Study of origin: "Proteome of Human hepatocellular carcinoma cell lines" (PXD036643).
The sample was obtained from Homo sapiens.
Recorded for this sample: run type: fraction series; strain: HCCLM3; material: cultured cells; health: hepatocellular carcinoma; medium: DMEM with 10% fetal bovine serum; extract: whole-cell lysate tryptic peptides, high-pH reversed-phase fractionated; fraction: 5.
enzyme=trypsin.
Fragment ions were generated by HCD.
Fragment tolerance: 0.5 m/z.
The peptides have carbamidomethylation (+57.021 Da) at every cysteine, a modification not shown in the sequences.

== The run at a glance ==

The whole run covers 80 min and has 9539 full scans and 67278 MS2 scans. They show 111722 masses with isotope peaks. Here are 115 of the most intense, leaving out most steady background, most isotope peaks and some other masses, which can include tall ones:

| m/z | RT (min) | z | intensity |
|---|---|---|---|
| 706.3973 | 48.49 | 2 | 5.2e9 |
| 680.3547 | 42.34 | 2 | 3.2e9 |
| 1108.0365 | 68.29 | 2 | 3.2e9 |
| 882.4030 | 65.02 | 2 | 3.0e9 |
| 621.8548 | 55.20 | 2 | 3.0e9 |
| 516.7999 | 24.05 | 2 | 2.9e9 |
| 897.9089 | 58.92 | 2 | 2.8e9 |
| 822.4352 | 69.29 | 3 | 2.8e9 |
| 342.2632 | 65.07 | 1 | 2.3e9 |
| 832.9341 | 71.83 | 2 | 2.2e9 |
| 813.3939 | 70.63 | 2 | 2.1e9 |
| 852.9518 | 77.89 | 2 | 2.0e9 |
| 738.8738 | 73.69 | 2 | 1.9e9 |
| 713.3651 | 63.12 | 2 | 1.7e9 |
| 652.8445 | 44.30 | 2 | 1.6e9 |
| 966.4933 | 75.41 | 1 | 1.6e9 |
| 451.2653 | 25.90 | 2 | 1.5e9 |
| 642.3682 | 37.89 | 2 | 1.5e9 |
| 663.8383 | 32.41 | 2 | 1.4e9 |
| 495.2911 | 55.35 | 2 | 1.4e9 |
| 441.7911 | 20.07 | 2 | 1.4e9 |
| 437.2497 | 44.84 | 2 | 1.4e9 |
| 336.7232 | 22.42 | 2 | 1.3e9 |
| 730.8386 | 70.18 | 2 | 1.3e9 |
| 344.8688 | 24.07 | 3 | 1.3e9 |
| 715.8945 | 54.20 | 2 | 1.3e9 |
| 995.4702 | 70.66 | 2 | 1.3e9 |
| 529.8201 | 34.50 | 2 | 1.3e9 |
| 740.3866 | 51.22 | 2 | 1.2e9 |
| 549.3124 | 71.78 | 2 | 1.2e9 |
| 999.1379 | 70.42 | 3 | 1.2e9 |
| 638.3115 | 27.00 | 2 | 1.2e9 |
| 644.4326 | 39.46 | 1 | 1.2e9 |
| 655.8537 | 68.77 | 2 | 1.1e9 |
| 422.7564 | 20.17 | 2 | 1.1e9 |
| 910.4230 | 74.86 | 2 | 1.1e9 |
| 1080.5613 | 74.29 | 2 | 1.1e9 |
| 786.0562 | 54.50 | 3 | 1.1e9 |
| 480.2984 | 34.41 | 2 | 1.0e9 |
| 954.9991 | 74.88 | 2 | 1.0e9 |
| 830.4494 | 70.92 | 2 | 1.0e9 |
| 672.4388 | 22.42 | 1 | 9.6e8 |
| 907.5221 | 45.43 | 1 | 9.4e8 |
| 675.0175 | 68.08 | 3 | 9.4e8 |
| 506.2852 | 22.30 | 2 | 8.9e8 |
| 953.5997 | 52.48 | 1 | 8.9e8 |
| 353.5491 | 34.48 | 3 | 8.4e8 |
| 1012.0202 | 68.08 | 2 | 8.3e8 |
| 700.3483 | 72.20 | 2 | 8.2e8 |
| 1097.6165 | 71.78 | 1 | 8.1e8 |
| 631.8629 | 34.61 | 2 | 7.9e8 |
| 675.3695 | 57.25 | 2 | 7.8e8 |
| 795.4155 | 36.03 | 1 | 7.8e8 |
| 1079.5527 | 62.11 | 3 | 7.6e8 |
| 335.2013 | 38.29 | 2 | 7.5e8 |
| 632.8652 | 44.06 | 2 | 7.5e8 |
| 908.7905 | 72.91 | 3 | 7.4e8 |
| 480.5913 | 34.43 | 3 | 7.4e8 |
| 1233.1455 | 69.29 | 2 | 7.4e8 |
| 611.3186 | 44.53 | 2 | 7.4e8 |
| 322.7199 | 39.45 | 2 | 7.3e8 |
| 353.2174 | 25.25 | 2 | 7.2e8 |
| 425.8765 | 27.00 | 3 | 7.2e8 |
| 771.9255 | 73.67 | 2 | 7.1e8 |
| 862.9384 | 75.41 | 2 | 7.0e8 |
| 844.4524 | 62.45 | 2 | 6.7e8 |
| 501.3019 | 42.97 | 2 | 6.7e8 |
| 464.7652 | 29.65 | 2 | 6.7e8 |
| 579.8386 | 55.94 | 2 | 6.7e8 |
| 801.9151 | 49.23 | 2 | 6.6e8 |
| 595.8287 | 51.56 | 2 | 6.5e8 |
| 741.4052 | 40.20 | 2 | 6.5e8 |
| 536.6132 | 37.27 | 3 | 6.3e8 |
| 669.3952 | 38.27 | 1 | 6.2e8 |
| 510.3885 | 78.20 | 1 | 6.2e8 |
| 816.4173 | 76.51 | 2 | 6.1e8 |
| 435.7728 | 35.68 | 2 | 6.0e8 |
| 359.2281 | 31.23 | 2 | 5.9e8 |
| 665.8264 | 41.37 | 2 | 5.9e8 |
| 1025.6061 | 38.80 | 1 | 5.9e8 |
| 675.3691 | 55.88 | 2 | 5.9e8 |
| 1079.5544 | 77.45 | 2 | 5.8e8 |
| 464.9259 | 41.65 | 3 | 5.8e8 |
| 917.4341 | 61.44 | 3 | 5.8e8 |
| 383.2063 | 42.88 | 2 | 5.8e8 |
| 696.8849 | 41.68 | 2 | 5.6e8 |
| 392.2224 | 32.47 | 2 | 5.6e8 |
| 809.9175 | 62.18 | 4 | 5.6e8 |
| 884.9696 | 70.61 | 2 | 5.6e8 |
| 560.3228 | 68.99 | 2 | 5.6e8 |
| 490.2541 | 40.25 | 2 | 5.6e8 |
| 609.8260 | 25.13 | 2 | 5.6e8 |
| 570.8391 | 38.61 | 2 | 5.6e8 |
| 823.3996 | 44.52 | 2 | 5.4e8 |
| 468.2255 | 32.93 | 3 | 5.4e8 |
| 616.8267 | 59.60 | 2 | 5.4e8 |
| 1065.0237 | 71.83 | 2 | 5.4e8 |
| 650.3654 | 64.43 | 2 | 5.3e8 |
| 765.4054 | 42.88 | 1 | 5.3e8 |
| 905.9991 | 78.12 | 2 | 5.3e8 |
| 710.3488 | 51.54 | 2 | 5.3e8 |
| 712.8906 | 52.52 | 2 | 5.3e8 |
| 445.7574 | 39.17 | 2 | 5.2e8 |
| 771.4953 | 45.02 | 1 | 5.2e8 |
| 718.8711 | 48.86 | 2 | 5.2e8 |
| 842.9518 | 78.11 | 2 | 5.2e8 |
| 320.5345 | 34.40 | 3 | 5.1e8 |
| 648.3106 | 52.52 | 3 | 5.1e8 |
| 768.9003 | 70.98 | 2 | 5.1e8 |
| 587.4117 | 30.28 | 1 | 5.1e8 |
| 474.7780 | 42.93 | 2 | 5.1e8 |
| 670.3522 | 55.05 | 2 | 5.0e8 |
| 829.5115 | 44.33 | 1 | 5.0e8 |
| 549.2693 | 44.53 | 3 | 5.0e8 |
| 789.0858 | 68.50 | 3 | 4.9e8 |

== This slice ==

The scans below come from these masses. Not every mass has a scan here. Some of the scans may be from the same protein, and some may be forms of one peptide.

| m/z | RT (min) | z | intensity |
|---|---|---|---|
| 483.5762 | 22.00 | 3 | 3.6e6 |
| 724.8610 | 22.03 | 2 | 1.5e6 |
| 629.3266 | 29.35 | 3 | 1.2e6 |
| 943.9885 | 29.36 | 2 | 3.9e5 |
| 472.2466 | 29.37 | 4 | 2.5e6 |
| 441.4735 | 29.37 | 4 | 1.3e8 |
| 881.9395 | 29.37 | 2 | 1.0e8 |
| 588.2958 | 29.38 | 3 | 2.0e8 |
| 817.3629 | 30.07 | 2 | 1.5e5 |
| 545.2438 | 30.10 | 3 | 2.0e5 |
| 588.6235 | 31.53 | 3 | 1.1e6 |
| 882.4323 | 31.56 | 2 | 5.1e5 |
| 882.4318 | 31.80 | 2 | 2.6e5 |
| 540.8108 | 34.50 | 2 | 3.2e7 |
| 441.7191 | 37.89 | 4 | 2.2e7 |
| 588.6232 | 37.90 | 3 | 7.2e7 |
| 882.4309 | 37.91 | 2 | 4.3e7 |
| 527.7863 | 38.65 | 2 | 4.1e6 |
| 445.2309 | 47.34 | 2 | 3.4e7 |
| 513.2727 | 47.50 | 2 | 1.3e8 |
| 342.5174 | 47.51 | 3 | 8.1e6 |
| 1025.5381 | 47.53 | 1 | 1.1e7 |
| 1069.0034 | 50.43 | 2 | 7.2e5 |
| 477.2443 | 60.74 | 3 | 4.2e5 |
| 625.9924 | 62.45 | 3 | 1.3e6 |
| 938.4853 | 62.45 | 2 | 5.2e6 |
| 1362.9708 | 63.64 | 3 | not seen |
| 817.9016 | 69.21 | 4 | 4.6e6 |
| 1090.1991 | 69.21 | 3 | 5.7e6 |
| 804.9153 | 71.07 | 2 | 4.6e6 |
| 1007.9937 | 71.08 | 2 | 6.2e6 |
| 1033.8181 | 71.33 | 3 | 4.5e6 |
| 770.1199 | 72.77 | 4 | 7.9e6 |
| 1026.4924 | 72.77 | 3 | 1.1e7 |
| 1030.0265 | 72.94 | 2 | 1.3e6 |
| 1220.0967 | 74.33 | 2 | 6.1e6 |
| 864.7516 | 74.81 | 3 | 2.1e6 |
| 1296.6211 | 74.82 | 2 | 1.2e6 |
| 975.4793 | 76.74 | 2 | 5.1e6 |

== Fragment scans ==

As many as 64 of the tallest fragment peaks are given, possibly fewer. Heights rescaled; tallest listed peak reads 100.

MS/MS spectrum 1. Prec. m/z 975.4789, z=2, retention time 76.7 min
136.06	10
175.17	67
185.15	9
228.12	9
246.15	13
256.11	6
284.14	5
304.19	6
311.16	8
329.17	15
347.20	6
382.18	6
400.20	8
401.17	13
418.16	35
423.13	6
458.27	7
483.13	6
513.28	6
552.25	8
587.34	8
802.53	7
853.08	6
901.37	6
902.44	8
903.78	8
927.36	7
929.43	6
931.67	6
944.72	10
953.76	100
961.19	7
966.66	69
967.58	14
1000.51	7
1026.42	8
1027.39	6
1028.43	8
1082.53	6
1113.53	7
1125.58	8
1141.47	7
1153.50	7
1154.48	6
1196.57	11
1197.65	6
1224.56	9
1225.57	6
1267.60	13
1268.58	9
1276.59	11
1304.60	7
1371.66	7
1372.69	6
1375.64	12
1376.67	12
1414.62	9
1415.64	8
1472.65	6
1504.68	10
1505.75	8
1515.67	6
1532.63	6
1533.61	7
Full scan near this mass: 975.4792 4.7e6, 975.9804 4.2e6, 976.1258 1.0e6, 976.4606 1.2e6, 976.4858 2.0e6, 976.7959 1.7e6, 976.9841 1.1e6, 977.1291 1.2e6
Leading candidate: none found

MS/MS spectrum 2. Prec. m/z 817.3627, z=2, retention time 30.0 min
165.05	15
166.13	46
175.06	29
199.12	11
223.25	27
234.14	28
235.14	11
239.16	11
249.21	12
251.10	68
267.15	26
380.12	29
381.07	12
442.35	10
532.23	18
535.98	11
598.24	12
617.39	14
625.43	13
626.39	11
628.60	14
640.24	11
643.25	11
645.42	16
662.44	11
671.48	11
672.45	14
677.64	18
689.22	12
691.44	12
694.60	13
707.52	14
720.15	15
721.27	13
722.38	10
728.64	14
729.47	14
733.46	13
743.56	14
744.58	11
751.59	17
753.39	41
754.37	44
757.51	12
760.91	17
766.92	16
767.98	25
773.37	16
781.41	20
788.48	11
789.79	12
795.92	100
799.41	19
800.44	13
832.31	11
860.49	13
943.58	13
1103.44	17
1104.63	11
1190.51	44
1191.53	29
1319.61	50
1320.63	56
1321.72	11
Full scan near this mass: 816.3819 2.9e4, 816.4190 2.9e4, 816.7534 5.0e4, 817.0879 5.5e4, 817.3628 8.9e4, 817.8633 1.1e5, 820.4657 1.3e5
Leading candidate: IHESCM(ox)SQIGWNR
Assignment confidence: 99%
From: Glucose-6-phosphate 1-dehydrogenase (G6PD, P11413)
Assigned peaks:
175.06	y1
251.10	b2
380.12	b3
532.23	y4
645.42	y5
760.91	y12++
773.37	y6
860.49	y7

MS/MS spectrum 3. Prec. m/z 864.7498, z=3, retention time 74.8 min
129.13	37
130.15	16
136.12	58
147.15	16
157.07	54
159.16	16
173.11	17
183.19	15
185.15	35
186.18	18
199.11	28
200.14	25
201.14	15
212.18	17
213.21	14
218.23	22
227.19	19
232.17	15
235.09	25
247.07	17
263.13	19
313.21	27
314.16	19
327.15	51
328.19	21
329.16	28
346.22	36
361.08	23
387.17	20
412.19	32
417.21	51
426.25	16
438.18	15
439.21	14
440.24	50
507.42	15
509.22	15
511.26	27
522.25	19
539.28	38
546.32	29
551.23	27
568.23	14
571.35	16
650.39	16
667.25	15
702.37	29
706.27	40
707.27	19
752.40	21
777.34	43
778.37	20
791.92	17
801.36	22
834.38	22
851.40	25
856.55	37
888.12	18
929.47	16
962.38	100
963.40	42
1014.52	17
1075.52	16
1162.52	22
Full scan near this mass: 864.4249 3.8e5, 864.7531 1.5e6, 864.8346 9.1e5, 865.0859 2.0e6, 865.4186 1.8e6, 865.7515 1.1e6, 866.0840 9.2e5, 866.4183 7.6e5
Leading candidate: AIQPDNIVYVMDASIGQACEAQAK
Assignment confidence: 99%
From: Signal recognition particle subunit SRP54 (SRP54, P61011)
Assigned peaks:
129.13	y1-H2O
136.12	immonium Y
147.15	y1
157.07	a2
185.15	b2
218.23	y2
313.21	b3
329.16	y3-NH3
346.22	y3
417.21	y4
546.32	y5
706.27	y6
707.27	y6 13C
752.40	b7
777.34	y7
778.37	y7 13C
834.38	b8-NH3
851.40	b8
962.38	y9
963.40	y9 13C
1014.52	b9
1075.52	y10
1162.52	y11

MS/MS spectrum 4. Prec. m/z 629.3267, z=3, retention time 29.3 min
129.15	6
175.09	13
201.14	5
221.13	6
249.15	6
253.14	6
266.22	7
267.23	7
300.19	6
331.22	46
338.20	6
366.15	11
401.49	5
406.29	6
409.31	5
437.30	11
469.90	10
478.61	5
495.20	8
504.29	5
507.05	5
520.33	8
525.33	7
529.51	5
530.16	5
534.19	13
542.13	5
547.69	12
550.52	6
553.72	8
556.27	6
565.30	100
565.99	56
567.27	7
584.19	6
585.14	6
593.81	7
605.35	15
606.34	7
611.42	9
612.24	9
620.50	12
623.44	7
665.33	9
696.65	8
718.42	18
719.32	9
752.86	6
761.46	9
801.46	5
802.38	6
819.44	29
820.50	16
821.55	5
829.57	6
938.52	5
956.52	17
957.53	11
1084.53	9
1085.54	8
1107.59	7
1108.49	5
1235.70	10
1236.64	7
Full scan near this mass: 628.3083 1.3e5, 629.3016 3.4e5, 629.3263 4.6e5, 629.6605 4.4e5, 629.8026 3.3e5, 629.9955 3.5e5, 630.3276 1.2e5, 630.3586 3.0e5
Leading candidate: LDHEAVHQHTLTVMVR
Assignment confidence: 99%
From: Protocadherin Fat 1 (FAT1, Q14517)
Assigned peaks:
175.09	y1
201.14	a2
338.20	a3
366.15	b3
469.90	y8-H2O++
495.20	b4
504.29	y4
525.33	b9-H2O++
534.19	b9++
565.30	b15-H2O+++
605.35	y5
606.34	y5 13C
611.42	y10++
665.33	b6
718.42	y6
719.32	y6 13C
801.46	y7-H2O
819.44	y7
820.50	y7 13C
829.57	y14++
938.52	y8-H2O
956.52	y8
957.53	y8 13C
1084.53	y9
1085.54	y9 13C

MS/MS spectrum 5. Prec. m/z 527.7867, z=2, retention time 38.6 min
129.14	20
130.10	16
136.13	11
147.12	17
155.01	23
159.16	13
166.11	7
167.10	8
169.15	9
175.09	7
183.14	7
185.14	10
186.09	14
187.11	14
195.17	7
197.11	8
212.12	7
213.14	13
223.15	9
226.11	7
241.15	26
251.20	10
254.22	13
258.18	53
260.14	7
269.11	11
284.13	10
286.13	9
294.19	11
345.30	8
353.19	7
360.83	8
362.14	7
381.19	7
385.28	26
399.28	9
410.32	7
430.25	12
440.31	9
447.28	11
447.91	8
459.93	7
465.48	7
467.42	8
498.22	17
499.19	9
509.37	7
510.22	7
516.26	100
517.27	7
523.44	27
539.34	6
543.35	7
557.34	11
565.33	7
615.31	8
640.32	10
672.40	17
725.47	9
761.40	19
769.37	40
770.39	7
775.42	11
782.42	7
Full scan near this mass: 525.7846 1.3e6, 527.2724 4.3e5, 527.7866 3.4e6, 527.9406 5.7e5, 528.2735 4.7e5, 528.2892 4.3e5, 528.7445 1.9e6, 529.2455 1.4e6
Leading candidate: WVPGVPGNTK
Assignment confidence: 99%
From: Schlafen family member 13 (SLFN13, Q68D06)
Assigned peaks:
129.14	y1-H2O
147.12	y1
258.18	a2
286.13	b2
362.14	y3
385.28	y8++
440.31	b4
498.22	y5-H2O
516.26	y5
517.27	y5 13C
539.34	b5
615.31	y6
672.40	y7
769.37	y8
770.39	y8 13C

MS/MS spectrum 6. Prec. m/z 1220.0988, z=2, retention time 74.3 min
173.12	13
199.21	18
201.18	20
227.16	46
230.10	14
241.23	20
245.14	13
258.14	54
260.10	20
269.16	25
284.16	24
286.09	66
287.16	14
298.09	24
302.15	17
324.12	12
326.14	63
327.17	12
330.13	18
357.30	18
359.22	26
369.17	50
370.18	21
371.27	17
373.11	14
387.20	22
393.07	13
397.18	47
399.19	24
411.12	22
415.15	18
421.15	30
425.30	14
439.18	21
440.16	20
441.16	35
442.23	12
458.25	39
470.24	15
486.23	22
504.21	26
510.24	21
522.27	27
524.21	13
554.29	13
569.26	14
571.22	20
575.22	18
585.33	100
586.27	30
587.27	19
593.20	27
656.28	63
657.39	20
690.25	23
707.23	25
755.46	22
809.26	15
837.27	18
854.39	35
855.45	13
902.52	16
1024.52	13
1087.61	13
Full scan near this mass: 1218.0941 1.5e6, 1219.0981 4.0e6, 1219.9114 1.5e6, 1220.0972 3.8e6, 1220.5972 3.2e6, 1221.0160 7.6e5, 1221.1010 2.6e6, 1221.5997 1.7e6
Leading candidate: AEN(deam)GLLMTPCYTANFVAPEVLK
Assignment confidence: 70%
Could also be: something else (confidence 30%)
From: Ribosomal protein S6 kinase alpha-1 (RPS6KA1, Q15418) (or a close relative), if the peptide is right
Assigned peaks:
173.12	a2
201.18	b2
260.10	y2
298.09	b3-H2O
359.22	y3
373.11	b4
470.24	y4-H2O
486.23	b5
571.22	a6
585.33	y5
586.27	y5 13C
656.28	y6
657.39	y6 13C
755.46	y7
902.52	y8
1087.61	y10

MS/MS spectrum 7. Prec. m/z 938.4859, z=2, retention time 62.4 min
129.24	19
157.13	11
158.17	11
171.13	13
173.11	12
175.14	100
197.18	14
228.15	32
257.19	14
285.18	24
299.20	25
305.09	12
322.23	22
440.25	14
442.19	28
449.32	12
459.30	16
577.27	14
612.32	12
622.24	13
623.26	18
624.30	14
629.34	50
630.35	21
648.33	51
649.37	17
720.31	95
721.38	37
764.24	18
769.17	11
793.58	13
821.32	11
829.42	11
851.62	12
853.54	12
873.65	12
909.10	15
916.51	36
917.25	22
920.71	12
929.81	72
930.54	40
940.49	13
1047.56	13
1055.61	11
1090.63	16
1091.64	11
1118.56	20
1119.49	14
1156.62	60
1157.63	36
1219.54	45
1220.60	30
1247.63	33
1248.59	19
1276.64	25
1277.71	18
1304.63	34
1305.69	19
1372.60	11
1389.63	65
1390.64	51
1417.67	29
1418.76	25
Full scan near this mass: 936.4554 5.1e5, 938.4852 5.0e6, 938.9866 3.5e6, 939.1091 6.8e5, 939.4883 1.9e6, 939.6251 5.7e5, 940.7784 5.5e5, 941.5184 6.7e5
Leading candidate: IGGVQQDTILAEGLHFR + a sodium ion in place of a proton (+21.982 Da) (site open)
Assignment confidence: 90%
From: Prohibitin-2 (PHB2, Q99623)
Assigned peaks:
157.13	y1-H2O
158.17	y1-NH3
171.13	b2
175.14	y1
228.15	b3
299.20	a4
305.09	y2-NH3
322.23	y2
442.19	y3-NH3
459.30	y3
612.32	y5-NH3
629.34	y5
630.35	y5 13C
720.31	b7
721.38	b7 13C
821.32	b8
829.42	y7
851.62	b16++
853.54	y15++
916.51	b9-H2O
929.81	parent-H2O++
1047.56	b10
1055.61	y9
1118.56	b11
1119.49	b11 13C
1156.62	y10
1157.63	y10 13C
1247.63	b12
1248.59	b12 13C
1276.64	y11-NH3 or a13
1304.63	b13
1305.69	b13 13C
1417.67	b14
1418.76	b14 13C

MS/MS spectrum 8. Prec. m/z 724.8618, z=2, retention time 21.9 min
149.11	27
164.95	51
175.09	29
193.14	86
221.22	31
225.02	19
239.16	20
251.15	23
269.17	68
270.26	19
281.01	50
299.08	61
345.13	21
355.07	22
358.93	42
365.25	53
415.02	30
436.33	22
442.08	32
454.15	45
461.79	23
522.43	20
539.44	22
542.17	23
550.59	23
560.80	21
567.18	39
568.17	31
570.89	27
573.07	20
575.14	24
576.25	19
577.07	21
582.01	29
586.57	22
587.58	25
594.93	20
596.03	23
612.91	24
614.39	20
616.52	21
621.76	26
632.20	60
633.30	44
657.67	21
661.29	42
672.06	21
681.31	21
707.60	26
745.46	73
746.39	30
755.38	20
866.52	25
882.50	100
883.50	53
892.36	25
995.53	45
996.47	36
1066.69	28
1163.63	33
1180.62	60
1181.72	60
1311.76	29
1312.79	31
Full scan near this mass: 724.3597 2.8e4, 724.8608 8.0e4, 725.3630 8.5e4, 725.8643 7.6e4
Leading candidate: HMNALHLGSQANR
Assignment confidence: 99%
From: Glucose-6-phosphate 1-dehydrogenase (G6PD, P11413)
Assigned peaks:
175.09	y1
251.15	b2-H2O
269.17	b2
355.07	a3
365.25	b3-H2O
436.33	b4-H2O
442.08	y8++
454.15	b4
567.18	b5
575.14	y5
582.01	y11-H2O++
614.39	y6-H2O
632.20	y6
745.46	y7
746.39	y7 13C
882.50	y8
883.50	y8 13C
995.53	y9
996.47	y9 13C
1066.69	y10
1180.62	y11
1311.76	y12

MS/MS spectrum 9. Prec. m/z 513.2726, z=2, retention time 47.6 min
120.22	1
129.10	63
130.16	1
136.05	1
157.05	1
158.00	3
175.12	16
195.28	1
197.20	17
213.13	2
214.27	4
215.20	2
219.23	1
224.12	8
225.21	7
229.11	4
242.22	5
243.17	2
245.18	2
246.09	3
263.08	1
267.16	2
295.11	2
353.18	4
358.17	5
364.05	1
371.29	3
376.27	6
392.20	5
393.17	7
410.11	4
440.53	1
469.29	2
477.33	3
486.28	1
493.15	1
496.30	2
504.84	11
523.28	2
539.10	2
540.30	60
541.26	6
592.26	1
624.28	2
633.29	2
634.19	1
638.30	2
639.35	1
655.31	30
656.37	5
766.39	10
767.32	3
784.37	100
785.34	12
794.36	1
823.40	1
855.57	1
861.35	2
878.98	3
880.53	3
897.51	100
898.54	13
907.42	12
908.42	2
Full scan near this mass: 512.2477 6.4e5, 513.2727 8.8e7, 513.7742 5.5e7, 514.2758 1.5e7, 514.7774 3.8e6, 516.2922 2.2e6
Leading candidate: KLEDFFAR
Assignment confidence: 99%
From: Glucose-6-phosphate 1-dehydrogenase (G6PD, P11413)
Assigned peaks:
158.00	y1-NH3
175.12	y1
214.27	a2
224.12	b2-H2O
229.11	y2-NH3
242.22	b2
246.09	y2
353.18	b3-H2O
371.29	b3
376.27	y3-NH3
393.17	y3
486.28	b4
523.28	y4-NH3
540.30	y4
541.26	y4 13C
633.29	b5
638.30	y5-NH3
639.35	y5-NH3 13C
655.31	y5
656.37	y5 13C
766.39	y6-H2O
784.37	y6
785.34	y6 13C
897.51	y7
898.54	y7 13C

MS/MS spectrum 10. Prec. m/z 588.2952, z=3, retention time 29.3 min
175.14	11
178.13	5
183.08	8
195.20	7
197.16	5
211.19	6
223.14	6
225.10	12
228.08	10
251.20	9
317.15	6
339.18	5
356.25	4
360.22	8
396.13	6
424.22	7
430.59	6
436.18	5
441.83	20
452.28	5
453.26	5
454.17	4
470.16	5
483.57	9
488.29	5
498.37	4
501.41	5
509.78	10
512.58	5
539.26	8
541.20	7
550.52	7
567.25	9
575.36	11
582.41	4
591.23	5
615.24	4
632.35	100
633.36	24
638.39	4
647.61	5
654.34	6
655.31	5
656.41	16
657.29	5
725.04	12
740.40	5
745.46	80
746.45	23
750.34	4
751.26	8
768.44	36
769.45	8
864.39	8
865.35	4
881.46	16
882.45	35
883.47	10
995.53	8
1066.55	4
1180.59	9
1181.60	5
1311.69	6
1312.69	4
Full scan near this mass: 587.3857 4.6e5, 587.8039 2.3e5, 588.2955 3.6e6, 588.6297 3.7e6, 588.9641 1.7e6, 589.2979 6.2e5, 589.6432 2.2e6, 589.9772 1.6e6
Against scan 8, this peptide measures about 314.15 Da heavier. Shared peaks include scan 8's y5, y6, y7, y8, y9, y10, y11 and y12. Shifted by that mass: scan 8's b5 to 881.46 (b8 here).
Leading candidate: LNSHMNALHLGSQANR
Assignment confidence: 99%
From: Glucose-6-phosphate 1-dehydrogenase (G6PD, P11413)
Assigned peaks:
175.14	y1
211.19	b2-NH3
228.08	b2
360.22	y3
424.22	a4
452.28	b4
483.57	y13+++
488.29	y4
498.37	y9++
509.78	b9++
575.36	y5
632.35	y6
633.36	y6 13C
638.39	b12++
656.41	y12++
725.04	y13++
740.40	a7
745.46	y7
746.45	y7 13C
750.34	b7-H2O
751.26	b7-NH3
768.44	y14++ or b7
864.39	b8-NH3 or y8-H2O
881.46	b8
882.45	y8
883.47	y8 13C
995.53	y9
1066.55	y10
1180.59	y11
1181.60	y11 13C
1311.69	y12
1312.69	y12 13C

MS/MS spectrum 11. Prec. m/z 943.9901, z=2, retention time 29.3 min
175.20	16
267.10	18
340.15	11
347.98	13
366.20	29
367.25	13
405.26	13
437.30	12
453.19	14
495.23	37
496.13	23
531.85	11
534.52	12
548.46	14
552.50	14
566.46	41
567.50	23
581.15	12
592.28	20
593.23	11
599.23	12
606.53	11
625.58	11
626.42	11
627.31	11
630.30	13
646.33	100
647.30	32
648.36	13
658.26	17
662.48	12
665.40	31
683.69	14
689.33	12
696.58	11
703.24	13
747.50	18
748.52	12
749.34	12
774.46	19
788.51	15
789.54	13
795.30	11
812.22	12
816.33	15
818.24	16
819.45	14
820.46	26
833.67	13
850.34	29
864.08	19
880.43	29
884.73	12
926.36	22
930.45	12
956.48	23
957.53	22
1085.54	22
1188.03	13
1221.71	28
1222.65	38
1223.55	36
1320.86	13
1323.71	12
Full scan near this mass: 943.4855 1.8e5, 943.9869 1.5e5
Leading candidate: LDHEAVHQHTLTVMVR picked at isotope +1
Assignment confidence: 99%
From: Protocadherin Fat 1 (FAT1, Q14517)
Assigned peaks:
175.20	y1
366.20	b3
405.26	y3
495.23	b4
566.46	b5
665.40	b6
696.58	y12++
774.46	a7
930.45	b8
956.48	y8
1221.71	y10
1320.86	y11

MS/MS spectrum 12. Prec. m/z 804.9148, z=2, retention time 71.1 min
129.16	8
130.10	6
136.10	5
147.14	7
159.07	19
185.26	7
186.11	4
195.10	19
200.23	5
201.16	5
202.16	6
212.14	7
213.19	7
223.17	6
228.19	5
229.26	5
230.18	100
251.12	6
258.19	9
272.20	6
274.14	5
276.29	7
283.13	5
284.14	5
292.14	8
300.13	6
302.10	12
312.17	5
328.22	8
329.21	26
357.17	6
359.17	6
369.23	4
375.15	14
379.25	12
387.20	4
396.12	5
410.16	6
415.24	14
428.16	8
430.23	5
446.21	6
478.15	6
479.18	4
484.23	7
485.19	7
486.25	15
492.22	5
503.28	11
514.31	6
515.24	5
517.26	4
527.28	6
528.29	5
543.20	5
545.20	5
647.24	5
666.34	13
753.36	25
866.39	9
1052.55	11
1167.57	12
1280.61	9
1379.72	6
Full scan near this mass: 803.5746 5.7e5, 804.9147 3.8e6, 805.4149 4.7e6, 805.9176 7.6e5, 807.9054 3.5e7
Leading candidate: TQVLDWISYQVEK
Assignment confidence: 99%
From: ETS-related transcription factor Elf-3 (ELF3, P78545)
Assigned peaks:
129.16	y1-H2O
136.10	immonium Y
147.14	y1
159.07	immonium W
202.16	a2
212.14	b2-H2O
230.18	b2
258.19	y2-H2O
276.29	y2
312.17	b3-NH3
329.21	b3
357.17	y3-H2O
375.15	y3
486.25	y4-NH3
503.28	y4
666.34	y5
753.36	y6
866.39	y7
1052.55	y8
1167.57	y9
1280.61	y10
1379.72	y11

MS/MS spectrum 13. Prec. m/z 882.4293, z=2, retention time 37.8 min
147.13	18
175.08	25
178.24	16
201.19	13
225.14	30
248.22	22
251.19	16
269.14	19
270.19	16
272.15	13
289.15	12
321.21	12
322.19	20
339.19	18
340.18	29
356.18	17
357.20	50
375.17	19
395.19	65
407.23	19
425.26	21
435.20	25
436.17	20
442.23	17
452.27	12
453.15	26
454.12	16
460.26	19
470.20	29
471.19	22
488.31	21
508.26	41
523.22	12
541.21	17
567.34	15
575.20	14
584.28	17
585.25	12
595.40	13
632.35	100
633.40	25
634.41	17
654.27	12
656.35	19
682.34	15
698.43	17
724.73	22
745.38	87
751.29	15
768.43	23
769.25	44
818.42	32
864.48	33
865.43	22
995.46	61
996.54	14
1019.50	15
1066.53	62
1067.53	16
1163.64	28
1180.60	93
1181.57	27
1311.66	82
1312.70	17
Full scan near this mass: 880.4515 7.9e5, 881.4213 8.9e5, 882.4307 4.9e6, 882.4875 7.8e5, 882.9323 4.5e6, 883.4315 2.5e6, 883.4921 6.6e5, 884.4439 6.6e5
Against scan 10, the neutral mass is about 0.98 Da heavier. Recurring here: scan 10's y6, y7, y9, y10, y11, y12, y12++ and y13++.
Leading candidate: LN(deam)SHMNALHLGSQANR
Assignment confidence: 98%
From: Glucose-6-phosphate 1-dehydrogenase (G6PD, P11413)
Assigned peaks:
175.08	y1
201.19	a2
272.15	y2-NH3
289.15	y2
425.26	a4
435.20	b4-H2O
453.15	b4
470.20	y4-H2O
488.31	y4
575.20	y5
584.28	b5
595.40	b11++
632.35	y6
633.40	y6 13C
656.35	y12++
724.73	y13++
745.38	y7
751.29	b7-H2O
768.43	y14++
769.25	b7
995.46	y9
996.54	y9 13C
1019.50	b9
1066.53	y10
1067.53	y10 13C
1180.60	y11
1181.57	y11 13C
1311.66	y12
1312.70	y12 13C

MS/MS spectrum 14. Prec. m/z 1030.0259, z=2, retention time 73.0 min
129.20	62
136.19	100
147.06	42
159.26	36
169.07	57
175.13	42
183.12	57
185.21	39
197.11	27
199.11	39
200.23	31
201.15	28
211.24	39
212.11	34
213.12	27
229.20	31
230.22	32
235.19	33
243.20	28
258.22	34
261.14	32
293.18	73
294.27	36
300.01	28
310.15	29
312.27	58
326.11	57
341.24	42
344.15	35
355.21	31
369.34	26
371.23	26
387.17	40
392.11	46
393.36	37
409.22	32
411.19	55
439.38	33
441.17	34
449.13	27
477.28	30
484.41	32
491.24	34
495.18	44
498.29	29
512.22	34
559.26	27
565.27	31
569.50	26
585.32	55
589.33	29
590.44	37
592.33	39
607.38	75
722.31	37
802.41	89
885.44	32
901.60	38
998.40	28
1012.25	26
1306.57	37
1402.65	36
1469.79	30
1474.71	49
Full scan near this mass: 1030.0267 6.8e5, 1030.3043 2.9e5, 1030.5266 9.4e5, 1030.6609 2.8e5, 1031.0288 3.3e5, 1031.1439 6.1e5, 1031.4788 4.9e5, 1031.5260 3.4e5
Leading candidate: DGGNPAFSAEVIVPITVMNK
Assignment confidence: 99%
From: Protocadherin Fat 1 (FAT1, Q14517)
Assigned peaks:
147.06	y1
243.20	y2-H2O
261.14	y2
326.11	b4-H2O
344.15	b4
392.11	y3
441.17	b5
491.24	y4
495.18	b6-NH3
512.22	b6
592.33	y5
802.41	y7
901.60	y8

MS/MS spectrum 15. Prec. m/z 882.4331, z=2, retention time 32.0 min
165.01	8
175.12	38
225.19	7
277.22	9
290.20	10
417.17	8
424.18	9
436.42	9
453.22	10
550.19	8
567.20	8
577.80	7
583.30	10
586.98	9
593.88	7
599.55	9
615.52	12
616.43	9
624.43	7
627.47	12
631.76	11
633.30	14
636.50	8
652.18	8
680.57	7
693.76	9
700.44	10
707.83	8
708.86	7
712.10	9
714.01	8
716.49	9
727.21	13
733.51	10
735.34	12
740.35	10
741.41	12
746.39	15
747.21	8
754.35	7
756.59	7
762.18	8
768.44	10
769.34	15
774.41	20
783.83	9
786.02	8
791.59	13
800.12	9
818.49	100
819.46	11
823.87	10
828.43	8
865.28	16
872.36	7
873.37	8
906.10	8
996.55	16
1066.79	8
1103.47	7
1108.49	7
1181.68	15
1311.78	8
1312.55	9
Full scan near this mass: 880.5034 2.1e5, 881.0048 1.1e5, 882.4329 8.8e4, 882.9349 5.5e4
Leading candidate: LNSHMNALHLGSQAN(deam)R
Assignment confidence: 85%
Could also be: something else (confidence 15%)
From: Glucose-6-phosphate 1-dehydrogenase (G6PD, P11413)
Assigned peaks:
175.12	y1
290.20	y2
424.18	a4
583.30	b5
633.30	y6
716.49	y13-H2O++
740.35	a7
746.39	y7
747.21	y7 13C
768.44	b7
873.37	parent-H2O++
996.55	y9
1181.68	y11
1312.55	y12

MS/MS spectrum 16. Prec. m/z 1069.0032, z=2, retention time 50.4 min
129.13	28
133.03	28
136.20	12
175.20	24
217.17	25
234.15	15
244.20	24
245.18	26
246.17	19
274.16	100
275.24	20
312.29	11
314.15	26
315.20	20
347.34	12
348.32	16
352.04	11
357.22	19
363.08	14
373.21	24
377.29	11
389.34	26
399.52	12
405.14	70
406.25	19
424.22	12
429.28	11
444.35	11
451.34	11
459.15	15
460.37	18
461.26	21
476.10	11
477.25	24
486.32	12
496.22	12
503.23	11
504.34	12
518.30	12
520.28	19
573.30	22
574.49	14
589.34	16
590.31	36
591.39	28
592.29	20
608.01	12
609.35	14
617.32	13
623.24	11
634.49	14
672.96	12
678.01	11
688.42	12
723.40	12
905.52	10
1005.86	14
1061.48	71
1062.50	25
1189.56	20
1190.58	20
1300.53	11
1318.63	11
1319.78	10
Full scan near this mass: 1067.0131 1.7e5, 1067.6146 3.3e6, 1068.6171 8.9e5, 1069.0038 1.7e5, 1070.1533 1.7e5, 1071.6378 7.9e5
Leading candidate: MLCLVAMEKPASTNSDDVR
Assignment confidence: 99%
From: Glucose-6-phosphate 1-dehydrogenase (G6PD, P11413)
Assigned peaks:
175.20	y1
217.17	a2
245.18	b2
274.16	y2
377.29	a3
389.34	y3
405.14	b3
406.25	b3 13C
504.34	y4
518.30	b4
573.30	y5-H2O
589.34	a5
617.32	b5
688.42	b6
1061.48	y10
1062.50	y10 13C
1189.56	y11
1318.63	y12
1319.78	y12 13C

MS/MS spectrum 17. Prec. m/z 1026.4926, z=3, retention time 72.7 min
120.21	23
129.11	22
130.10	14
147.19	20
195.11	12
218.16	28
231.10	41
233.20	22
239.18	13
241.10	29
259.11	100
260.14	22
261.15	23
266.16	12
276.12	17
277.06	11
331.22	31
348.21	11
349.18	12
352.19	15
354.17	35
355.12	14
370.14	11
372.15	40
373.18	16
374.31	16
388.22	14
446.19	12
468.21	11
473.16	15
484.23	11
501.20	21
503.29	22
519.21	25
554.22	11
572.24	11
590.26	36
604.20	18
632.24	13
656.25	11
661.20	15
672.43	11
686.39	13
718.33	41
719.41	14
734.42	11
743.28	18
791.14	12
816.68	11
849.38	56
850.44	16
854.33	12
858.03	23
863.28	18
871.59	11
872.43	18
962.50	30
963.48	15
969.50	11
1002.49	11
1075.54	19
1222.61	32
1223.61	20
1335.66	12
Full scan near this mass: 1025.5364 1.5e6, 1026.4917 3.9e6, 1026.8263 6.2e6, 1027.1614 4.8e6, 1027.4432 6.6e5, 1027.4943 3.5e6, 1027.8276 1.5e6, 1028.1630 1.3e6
Leading candidate: EELFQGDAFHQSDTHIFIIMGASGDLAK
Assignment confidence: 99%
From: Glucose-6-phosphate 1-dehydrogenase (G6PD, P11413)
Assigned peaks:
129.11	y1-H2O
147.19	y1
218.16	y2
231.10	a2
241.10	b2-H2O
259.11	b2
331.22	y3
354.17	b3-H2O
372.15	b3
446.19	y4
501.20	b4-H2O
503.29	y5
519.21	b4
572.24	y6-H2O
590.26	y6
661.20	y7
686.39	b6-H2O or b12-H2O++
718.33	y8
719.41	y8 13C
849.38	y9
850.44	y9 13C
962.50	y10
963.48	y10 13C
1075.54	y11
1222.61	y12
1223.61	y12 13C
1335.66	y13

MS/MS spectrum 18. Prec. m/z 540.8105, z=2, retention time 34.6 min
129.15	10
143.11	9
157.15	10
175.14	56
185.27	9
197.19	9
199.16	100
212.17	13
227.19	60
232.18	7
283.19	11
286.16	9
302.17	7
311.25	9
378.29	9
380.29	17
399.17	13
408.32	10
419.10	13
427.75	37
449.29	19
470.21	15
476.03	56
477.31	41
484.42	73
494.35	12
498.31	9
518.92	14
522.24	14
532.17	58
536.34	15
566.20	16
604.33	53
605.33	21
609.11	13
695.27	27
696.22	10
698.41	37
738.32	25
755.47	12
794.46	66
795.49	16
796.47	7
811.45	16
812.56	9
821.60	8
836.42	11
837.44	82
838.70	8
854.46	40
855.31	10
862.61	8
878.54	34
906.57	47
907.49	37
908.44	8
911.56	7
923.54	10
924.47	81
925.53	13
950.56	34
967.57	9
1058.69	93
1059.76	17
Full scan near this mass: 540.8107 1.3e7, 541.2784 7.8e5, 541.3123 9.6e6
Leading candidate: IIVEKPFGR with a sodium ion in place of a proton (+21.982 Da); the site is not settled
Assignment confidence: 90%
From: Glucose-6-phosphate 1-dehydrogenase (G6PD, P11413)
Assigned peaks:
157.15	y1-H2O
175.14	y1
199.16	a2
227.19	b2
232.18	y2
378.29	y6++
427.75	y7++
449.29	a4
477.31	b4
484.42	y8++
532.17	parent-H2O++
604.33	y5
738.32	y6-NH3
755.47	y6
821.60	a7
836.42	y7-H2O
854.46	y7
855.31	y7 13C
906.57	b8
967.57	y8

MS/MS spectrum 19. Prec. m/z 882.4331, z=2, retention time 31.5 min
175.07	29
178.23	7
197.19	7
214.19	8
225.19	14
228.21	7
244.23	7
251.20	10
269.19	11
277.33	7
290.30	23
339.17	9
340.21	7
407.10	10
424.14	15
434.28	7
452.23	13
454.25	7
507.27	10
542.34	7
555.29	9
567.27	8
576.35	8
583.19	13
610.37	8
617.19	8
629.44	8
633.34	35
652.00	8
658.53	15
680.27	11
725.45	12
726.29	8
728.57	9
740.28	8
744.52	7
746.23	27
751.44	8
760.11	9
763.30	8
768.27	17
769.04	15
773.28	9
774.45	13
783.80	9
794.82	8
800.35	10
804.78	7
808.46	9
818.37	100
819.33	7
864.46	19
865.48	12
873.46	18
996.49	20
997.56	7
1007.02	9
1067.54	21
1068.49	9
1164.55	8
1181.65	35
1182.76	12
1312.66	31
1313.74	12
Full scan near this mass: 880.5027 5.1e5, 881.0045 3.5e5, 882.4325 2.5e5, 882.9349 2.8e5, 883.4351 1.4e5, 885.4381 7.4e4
The same precursor as scan 15 and at about the same time. The peaks in common include scan 15's b7, y1, y2, y6, y7, y9, y11 and y12.
Leading candidate: LNSHMNALHLGSQAN(deam)R
Assignment confidence: 95%
From: Glucose-6-phosphate 1-dehydrogenase (G6PD, P11413)
Assigned peaks:
175.07	y1
228.21	b2
290.30	y2
424.14	a4
434.28	b4-H2O
452.23	b4
555.29	a5
576.35	y5
583.19	b5
633.34	y6
680.27	b6-NH3
725.45	y13++
740.28	a7
746.23	y7
751.44	b7-NH3
768.27	b7
864.46	b8-NH3
865.48	b8-NH3 13C
873.46	parent-H2O++
996.49	y9
997.56	y9 13C
1067.54	y10
1068.49	y10 13C
1164.55	y11-NH3
1181.65	y11
1182.76	y11 13C
1312.66	y12
1313.74	y12 13C

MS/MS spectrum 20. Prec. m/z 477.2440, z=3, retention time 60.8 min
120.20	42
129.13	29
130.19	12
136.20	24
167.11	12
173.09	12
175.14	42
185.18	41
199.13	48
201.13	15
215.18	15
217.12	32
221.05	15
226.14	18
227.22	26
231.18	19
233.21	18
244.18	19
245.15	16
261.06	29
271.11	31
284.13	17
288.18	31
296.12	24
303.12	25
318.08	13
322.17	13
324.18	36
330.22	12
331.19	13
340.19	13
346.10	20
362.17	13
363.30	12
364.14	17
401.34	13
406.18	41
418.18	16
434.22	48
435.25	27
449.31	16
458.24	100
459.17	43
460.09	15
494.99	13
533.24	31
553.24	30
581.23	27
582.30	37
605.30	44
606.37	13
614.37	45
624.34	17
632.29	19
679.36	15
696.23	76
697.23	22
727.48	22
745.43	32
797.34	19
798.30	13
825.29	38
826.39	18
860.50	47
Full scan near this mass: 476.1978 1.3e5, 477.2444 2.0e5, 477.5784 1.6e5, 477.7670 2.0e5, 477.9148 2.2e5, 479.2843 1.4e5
Leading candidate: RGGYFDEFGIIR
Assignment confidence: 99%
From: Glucose-6-phosphate 1-dehydrogenase (G6PD, P11413)
Assigned peaks:
120.20	immonium F
129.13	a1
175.14	y1
201.13	y3++
271.11	b3
288.18	y2
303.12	y5++
401.34	y3
434.22	b4
458.24	y4
459.17	y4 13C
553.24	a5
581.23	b5
605.30	y5
606.37	y5 13C
696.23	b6
697.23	b6 13C
825.29	b7
826.39	b7 13C

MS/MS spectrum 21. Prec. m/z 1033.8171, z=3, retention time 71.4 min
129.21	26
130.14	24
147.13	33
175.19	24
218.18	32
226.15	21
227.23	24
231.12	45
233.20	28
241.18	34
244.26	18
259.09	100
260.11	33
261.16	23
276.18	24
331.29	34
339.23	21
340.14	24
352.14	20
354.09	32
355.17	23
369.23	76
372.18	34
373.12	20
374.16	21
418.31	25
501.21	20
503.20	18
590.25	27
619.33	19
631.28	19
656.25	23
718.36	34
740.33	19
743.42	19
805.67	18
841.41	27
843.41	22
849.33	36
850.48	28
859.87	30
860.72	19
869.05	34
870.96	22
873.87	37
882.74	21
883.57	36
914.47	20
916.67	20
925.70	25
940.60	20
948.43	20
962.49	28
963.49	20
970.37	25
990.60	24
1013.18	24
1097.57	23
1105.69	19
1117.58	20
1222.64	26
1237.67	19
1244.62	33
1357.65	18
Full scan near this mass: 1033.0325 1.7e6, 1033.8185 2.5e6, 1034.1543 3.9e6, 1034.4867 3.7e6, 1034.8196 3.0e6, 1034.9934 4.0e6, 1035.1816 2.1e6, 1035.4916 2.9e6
Against scan 17, the neutral mass is about 21.97 Da heavier. Shared peaks include scan 17's y2, y3, y5, y6, y8, y9, y10 and y12.
Leading candidate: EELFQGDAFHQSDTHIFIIMGASGDLAK + a sodium ion in place of a proton (+21.982 Da) (site open)
Assignment confidence: 90%
From: Glucose-6-phosphate 1-dehydrogenase (G6PD, P11413)
Assigned peaks:
147.13	y1
218.18	y2
231.12	a2
259.09	b2
331.29	y3
354.09	b3-H2O
372.18	b3
501.21	b4-H2O
503.20	y5
590.25	y6
619.33	a5
718.36	y8
849.33	y9
873.87	b15-H2O++
882.74	b15++
962.49	y10
1013.18	b17++
1105.69	y20++
1222.64	y12

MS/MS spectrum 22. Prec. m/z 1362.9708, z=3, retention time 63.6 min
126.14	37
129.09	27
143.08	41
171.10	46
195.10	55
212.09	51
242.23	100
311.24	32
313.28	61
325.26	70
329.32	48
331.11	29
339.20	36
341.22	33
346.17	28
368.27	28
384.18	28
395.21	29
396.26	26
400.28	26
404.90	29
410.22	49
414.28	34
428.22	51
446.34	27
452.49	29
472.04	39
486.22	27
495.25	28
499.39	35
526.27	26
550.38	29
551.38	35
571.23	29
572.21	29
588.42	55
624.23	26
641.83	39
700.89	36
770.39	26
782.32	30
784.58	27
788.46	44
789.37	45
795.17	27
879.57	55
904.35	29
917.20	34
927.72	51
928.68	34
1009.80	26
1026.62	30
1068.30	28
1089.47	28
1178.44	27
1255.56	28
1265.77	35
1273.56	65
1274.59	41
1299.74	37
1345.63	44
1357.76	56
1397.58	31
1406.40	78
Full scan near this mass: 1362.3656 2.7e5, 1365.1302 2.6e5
Leading candidate: AVAVCSVAPNLPPPPPSNSPSDSDSIQKPSWDFDYDTK picked at isotope +1
Assignment confidence: 65%
Could also be: AVAVCSVAPNLPPPPPSN(deam)SPSDSDSIQKPSWDFDYDTK (confidence 15%); AVAVCSVAPNLPPPPPSNSPSDSDSIQ(deam)KPSWDFDYDTK (confidence 5%); something else (confidence 15%)
From: Protocadherin Fat 1 (FAT1, Q14517)
Assigned peaks (best match):
129.09	y1-H2O
171.10	b2
242.23	b3
341.22	b4
346.17	y3-NH3
452.49	y7++
526.27	y4
588.42	b6
624.23	y5-NH3
770.39	y6-H2O
784.58	b16++
788.46	y6
1089.47	y8
1255.56	y10-H2O
1273.56	y10
1274.59	y10 13C

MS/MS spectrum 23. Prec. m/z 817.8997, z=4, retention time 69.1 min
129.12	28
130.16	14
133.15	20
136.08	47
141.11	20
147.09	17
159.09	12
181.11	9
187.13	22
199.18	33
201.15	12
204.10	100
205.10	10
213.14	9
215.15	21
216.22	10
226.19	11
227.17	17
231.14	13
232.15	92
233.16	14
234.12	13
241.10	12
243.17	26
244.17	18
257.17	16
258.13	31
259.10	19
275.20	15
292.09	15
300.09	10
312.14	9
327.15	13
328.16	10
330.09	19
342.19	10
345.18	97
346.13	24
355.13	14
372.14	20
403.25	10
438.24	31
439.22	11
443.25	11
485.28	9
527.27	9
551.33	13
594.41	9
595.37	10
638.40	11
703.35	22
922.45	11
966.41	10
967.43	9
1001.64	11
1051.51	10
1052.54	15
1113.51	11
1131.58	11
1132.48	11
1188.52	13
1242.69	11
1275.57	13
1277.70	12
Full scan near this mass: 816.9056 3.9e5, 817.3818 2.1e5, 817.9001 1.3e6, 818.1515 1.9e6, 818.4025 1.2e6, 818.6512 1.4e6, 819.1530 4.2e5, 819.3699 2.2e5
Leading candidate: CALIEEAYGLDKIEFLQSHENQEIYQK
Assignment confidence: 90%
From: Importin subunit alpha-5 (KPNA1, P52294) (or a close relative)
Assigned peaks:
129.12	y1-H2O
133.15	a1
136.08	immonium Y
147.09	y1
204.10	a2
232.15	b2
257.17	y2-H2O
258.13	y2-NH3
275.20	y2
327.15	b3-H2O
345.18	b3
438.24	y3
439.22	y3 13C
551.33	y4
638.40	y10++
922.45	y7
1051.51	y8
1131.58	y18++
1188.52	y9
1275.57	y10

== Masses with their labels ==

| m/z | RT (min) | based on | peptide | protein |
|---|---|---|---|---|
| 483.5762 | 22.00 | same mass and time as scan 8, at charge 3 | HMNALHLGSQANR | G6PD |
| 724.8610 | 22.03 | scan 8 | HMNALHLGSQANR | G6PD |
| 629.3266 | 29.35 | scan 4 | LDHEAVHQHTLTVMVR | FAT1 |
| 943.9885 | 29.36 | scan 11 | LDHEAVHQHTLTVMVR picked at isotope +1 | FAT1 |
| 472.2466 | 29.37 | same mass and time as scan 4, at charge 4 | LDHEAVHQHTLTVMVR | FAT1 |
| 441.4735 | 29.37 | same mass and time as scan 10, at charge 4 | LNSHMNALHLGSQANR | G6PD |
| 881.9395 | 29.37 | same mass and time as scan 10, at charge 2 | LNSHMNALHLGSQANR | G6PD |
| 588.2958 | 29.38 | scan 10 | LNSHMNALHLGSQANR | G6PD |
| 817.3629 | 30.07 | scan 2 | IHESCM(ox)SQIGWNR | G6PD |
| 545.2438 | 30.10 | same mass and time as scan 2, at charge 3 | IHESCM(ox)SQIGWNR | G6PD |
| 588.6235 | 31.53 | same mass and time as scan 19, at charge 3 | LNSHMNALHLGSQAN(deam)R | G6PD |
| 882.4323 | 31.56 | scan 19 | LNSHMNALHLGSQAN(deam)R | G6PD |
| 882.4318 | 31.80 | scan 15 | LNSHMNALHLGSQAN(deam)R | G6PD |
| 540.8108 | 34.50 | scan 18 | IIVEKPFGR with a sodium ion in place of a proton (+21.982 Da); the site is not settled | G6PD |
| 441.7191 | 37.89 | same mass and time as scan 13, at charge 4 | LN(deam)SHMNALHLGSQANR | G6PD |
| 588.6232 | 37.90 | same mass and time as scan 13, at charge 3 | LN(deam)SHMNALHLGSQANR | G6PD |
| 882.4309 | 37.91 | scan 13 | LN(deam)SHMNALHLGSQANR | G6PD |
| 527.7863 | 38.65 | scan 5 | WVPGVPGNTK | SLFN13 |
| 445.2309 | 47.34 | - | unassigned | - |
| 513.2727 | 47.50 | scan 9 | KLEDFFAR | G6PD |
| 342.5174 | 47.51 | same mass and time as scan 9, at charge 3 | KLEDFFAR | G6PD |
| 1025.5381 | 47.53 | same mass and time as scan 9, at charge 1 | KLEDFFAR | G6PD |
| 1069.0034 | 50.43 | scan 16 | MLCLVAMEKPASTNSDDVR | G6PD |
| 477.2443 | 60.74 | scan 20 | RGGYFDEFGIIR | G6PD |
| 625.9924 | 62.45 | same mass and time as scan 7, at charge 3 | IGGVQQDTILAEGLHFR plus a sodium ion in place of a proton (+21.982 Da), site not determined | PHB2 |
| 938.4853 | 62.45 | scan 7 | IGGVQQDTILAEGLHFR plus a sodium ion in place of a proton (+21.982 Da), site not determined | PHB2 |
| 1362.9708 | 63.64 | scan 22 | AVAVCSVAPNLPPPPPSNSPSDSDSIQKPSWDFDYDTK picked at isotope +1 (modification uncertain) | FAT1 |
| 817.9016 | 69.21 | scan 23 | CALIEEAYGLDKIEFLQSHENQEIYQK | KPNA1 (or a close relative) |
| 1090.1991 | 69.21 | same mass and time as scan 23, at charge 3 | CALIEEAYGLDKIEFLQSHENQEIYQK | KPNA1 (or a close relative) |
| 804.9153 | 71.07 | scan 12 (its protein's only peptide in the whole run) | TQVLDWISYQVEK | ELF3 (rests on one peptide) |
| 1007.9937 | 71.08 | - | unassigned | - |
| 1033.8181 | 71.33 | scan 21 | EELFQGDAFHQSDTHIFIIMGASGDLAK and a sodium ion in place of a proton (+21.982 Da), position not fixed by the fragments | G6PD |
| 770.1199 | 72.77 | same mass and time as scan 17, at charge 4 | EELFQGDAFHQSDTHIFIIMGASGDLAK | G6PD |
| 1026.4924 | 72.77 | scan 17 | EELFQGDAFHQSDTHIFIIMGASGDLAK | G6PD |
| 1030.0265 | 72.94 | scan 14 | DGGNPAFSAEVIVPITVMNK | FAT1 |
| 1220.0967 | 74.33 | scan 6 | AEN(deam)GLLMTPCYTANFVAPEVLK (uncertain) | RPS6KA1 (or a close relative), if the peptide is right |
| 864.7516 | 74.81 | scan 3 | AIQPDNIVYVMDASIGQACEAQAK | SRP54 |
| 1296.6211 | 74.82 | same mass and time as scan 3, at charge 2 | AIQPDNIVYVMDASIGQACEAQAK | SRP54 |
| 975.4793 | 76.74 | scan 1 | unassigned | - |

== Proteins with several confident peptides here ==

- Scans 2, 8, 9, 10, 13, 15, 16, 17, 18, 19, 20 and 21: 8 peptides of Glucose-6-phosphate 1-dehydrogenase (G6PD, P11413). These scans cover residues 18-45, 97-104, 121-136, 154-175, 246-257 and 267-285 of its 515 residues.
- Scans 4, 11, 14 and 22: 3 peptides of Protocadherin Fat 1 (FAT1, Q14517). These scans cover residues 1520-1535, 2158-2177 and 4298-4335 of its 4588 residues.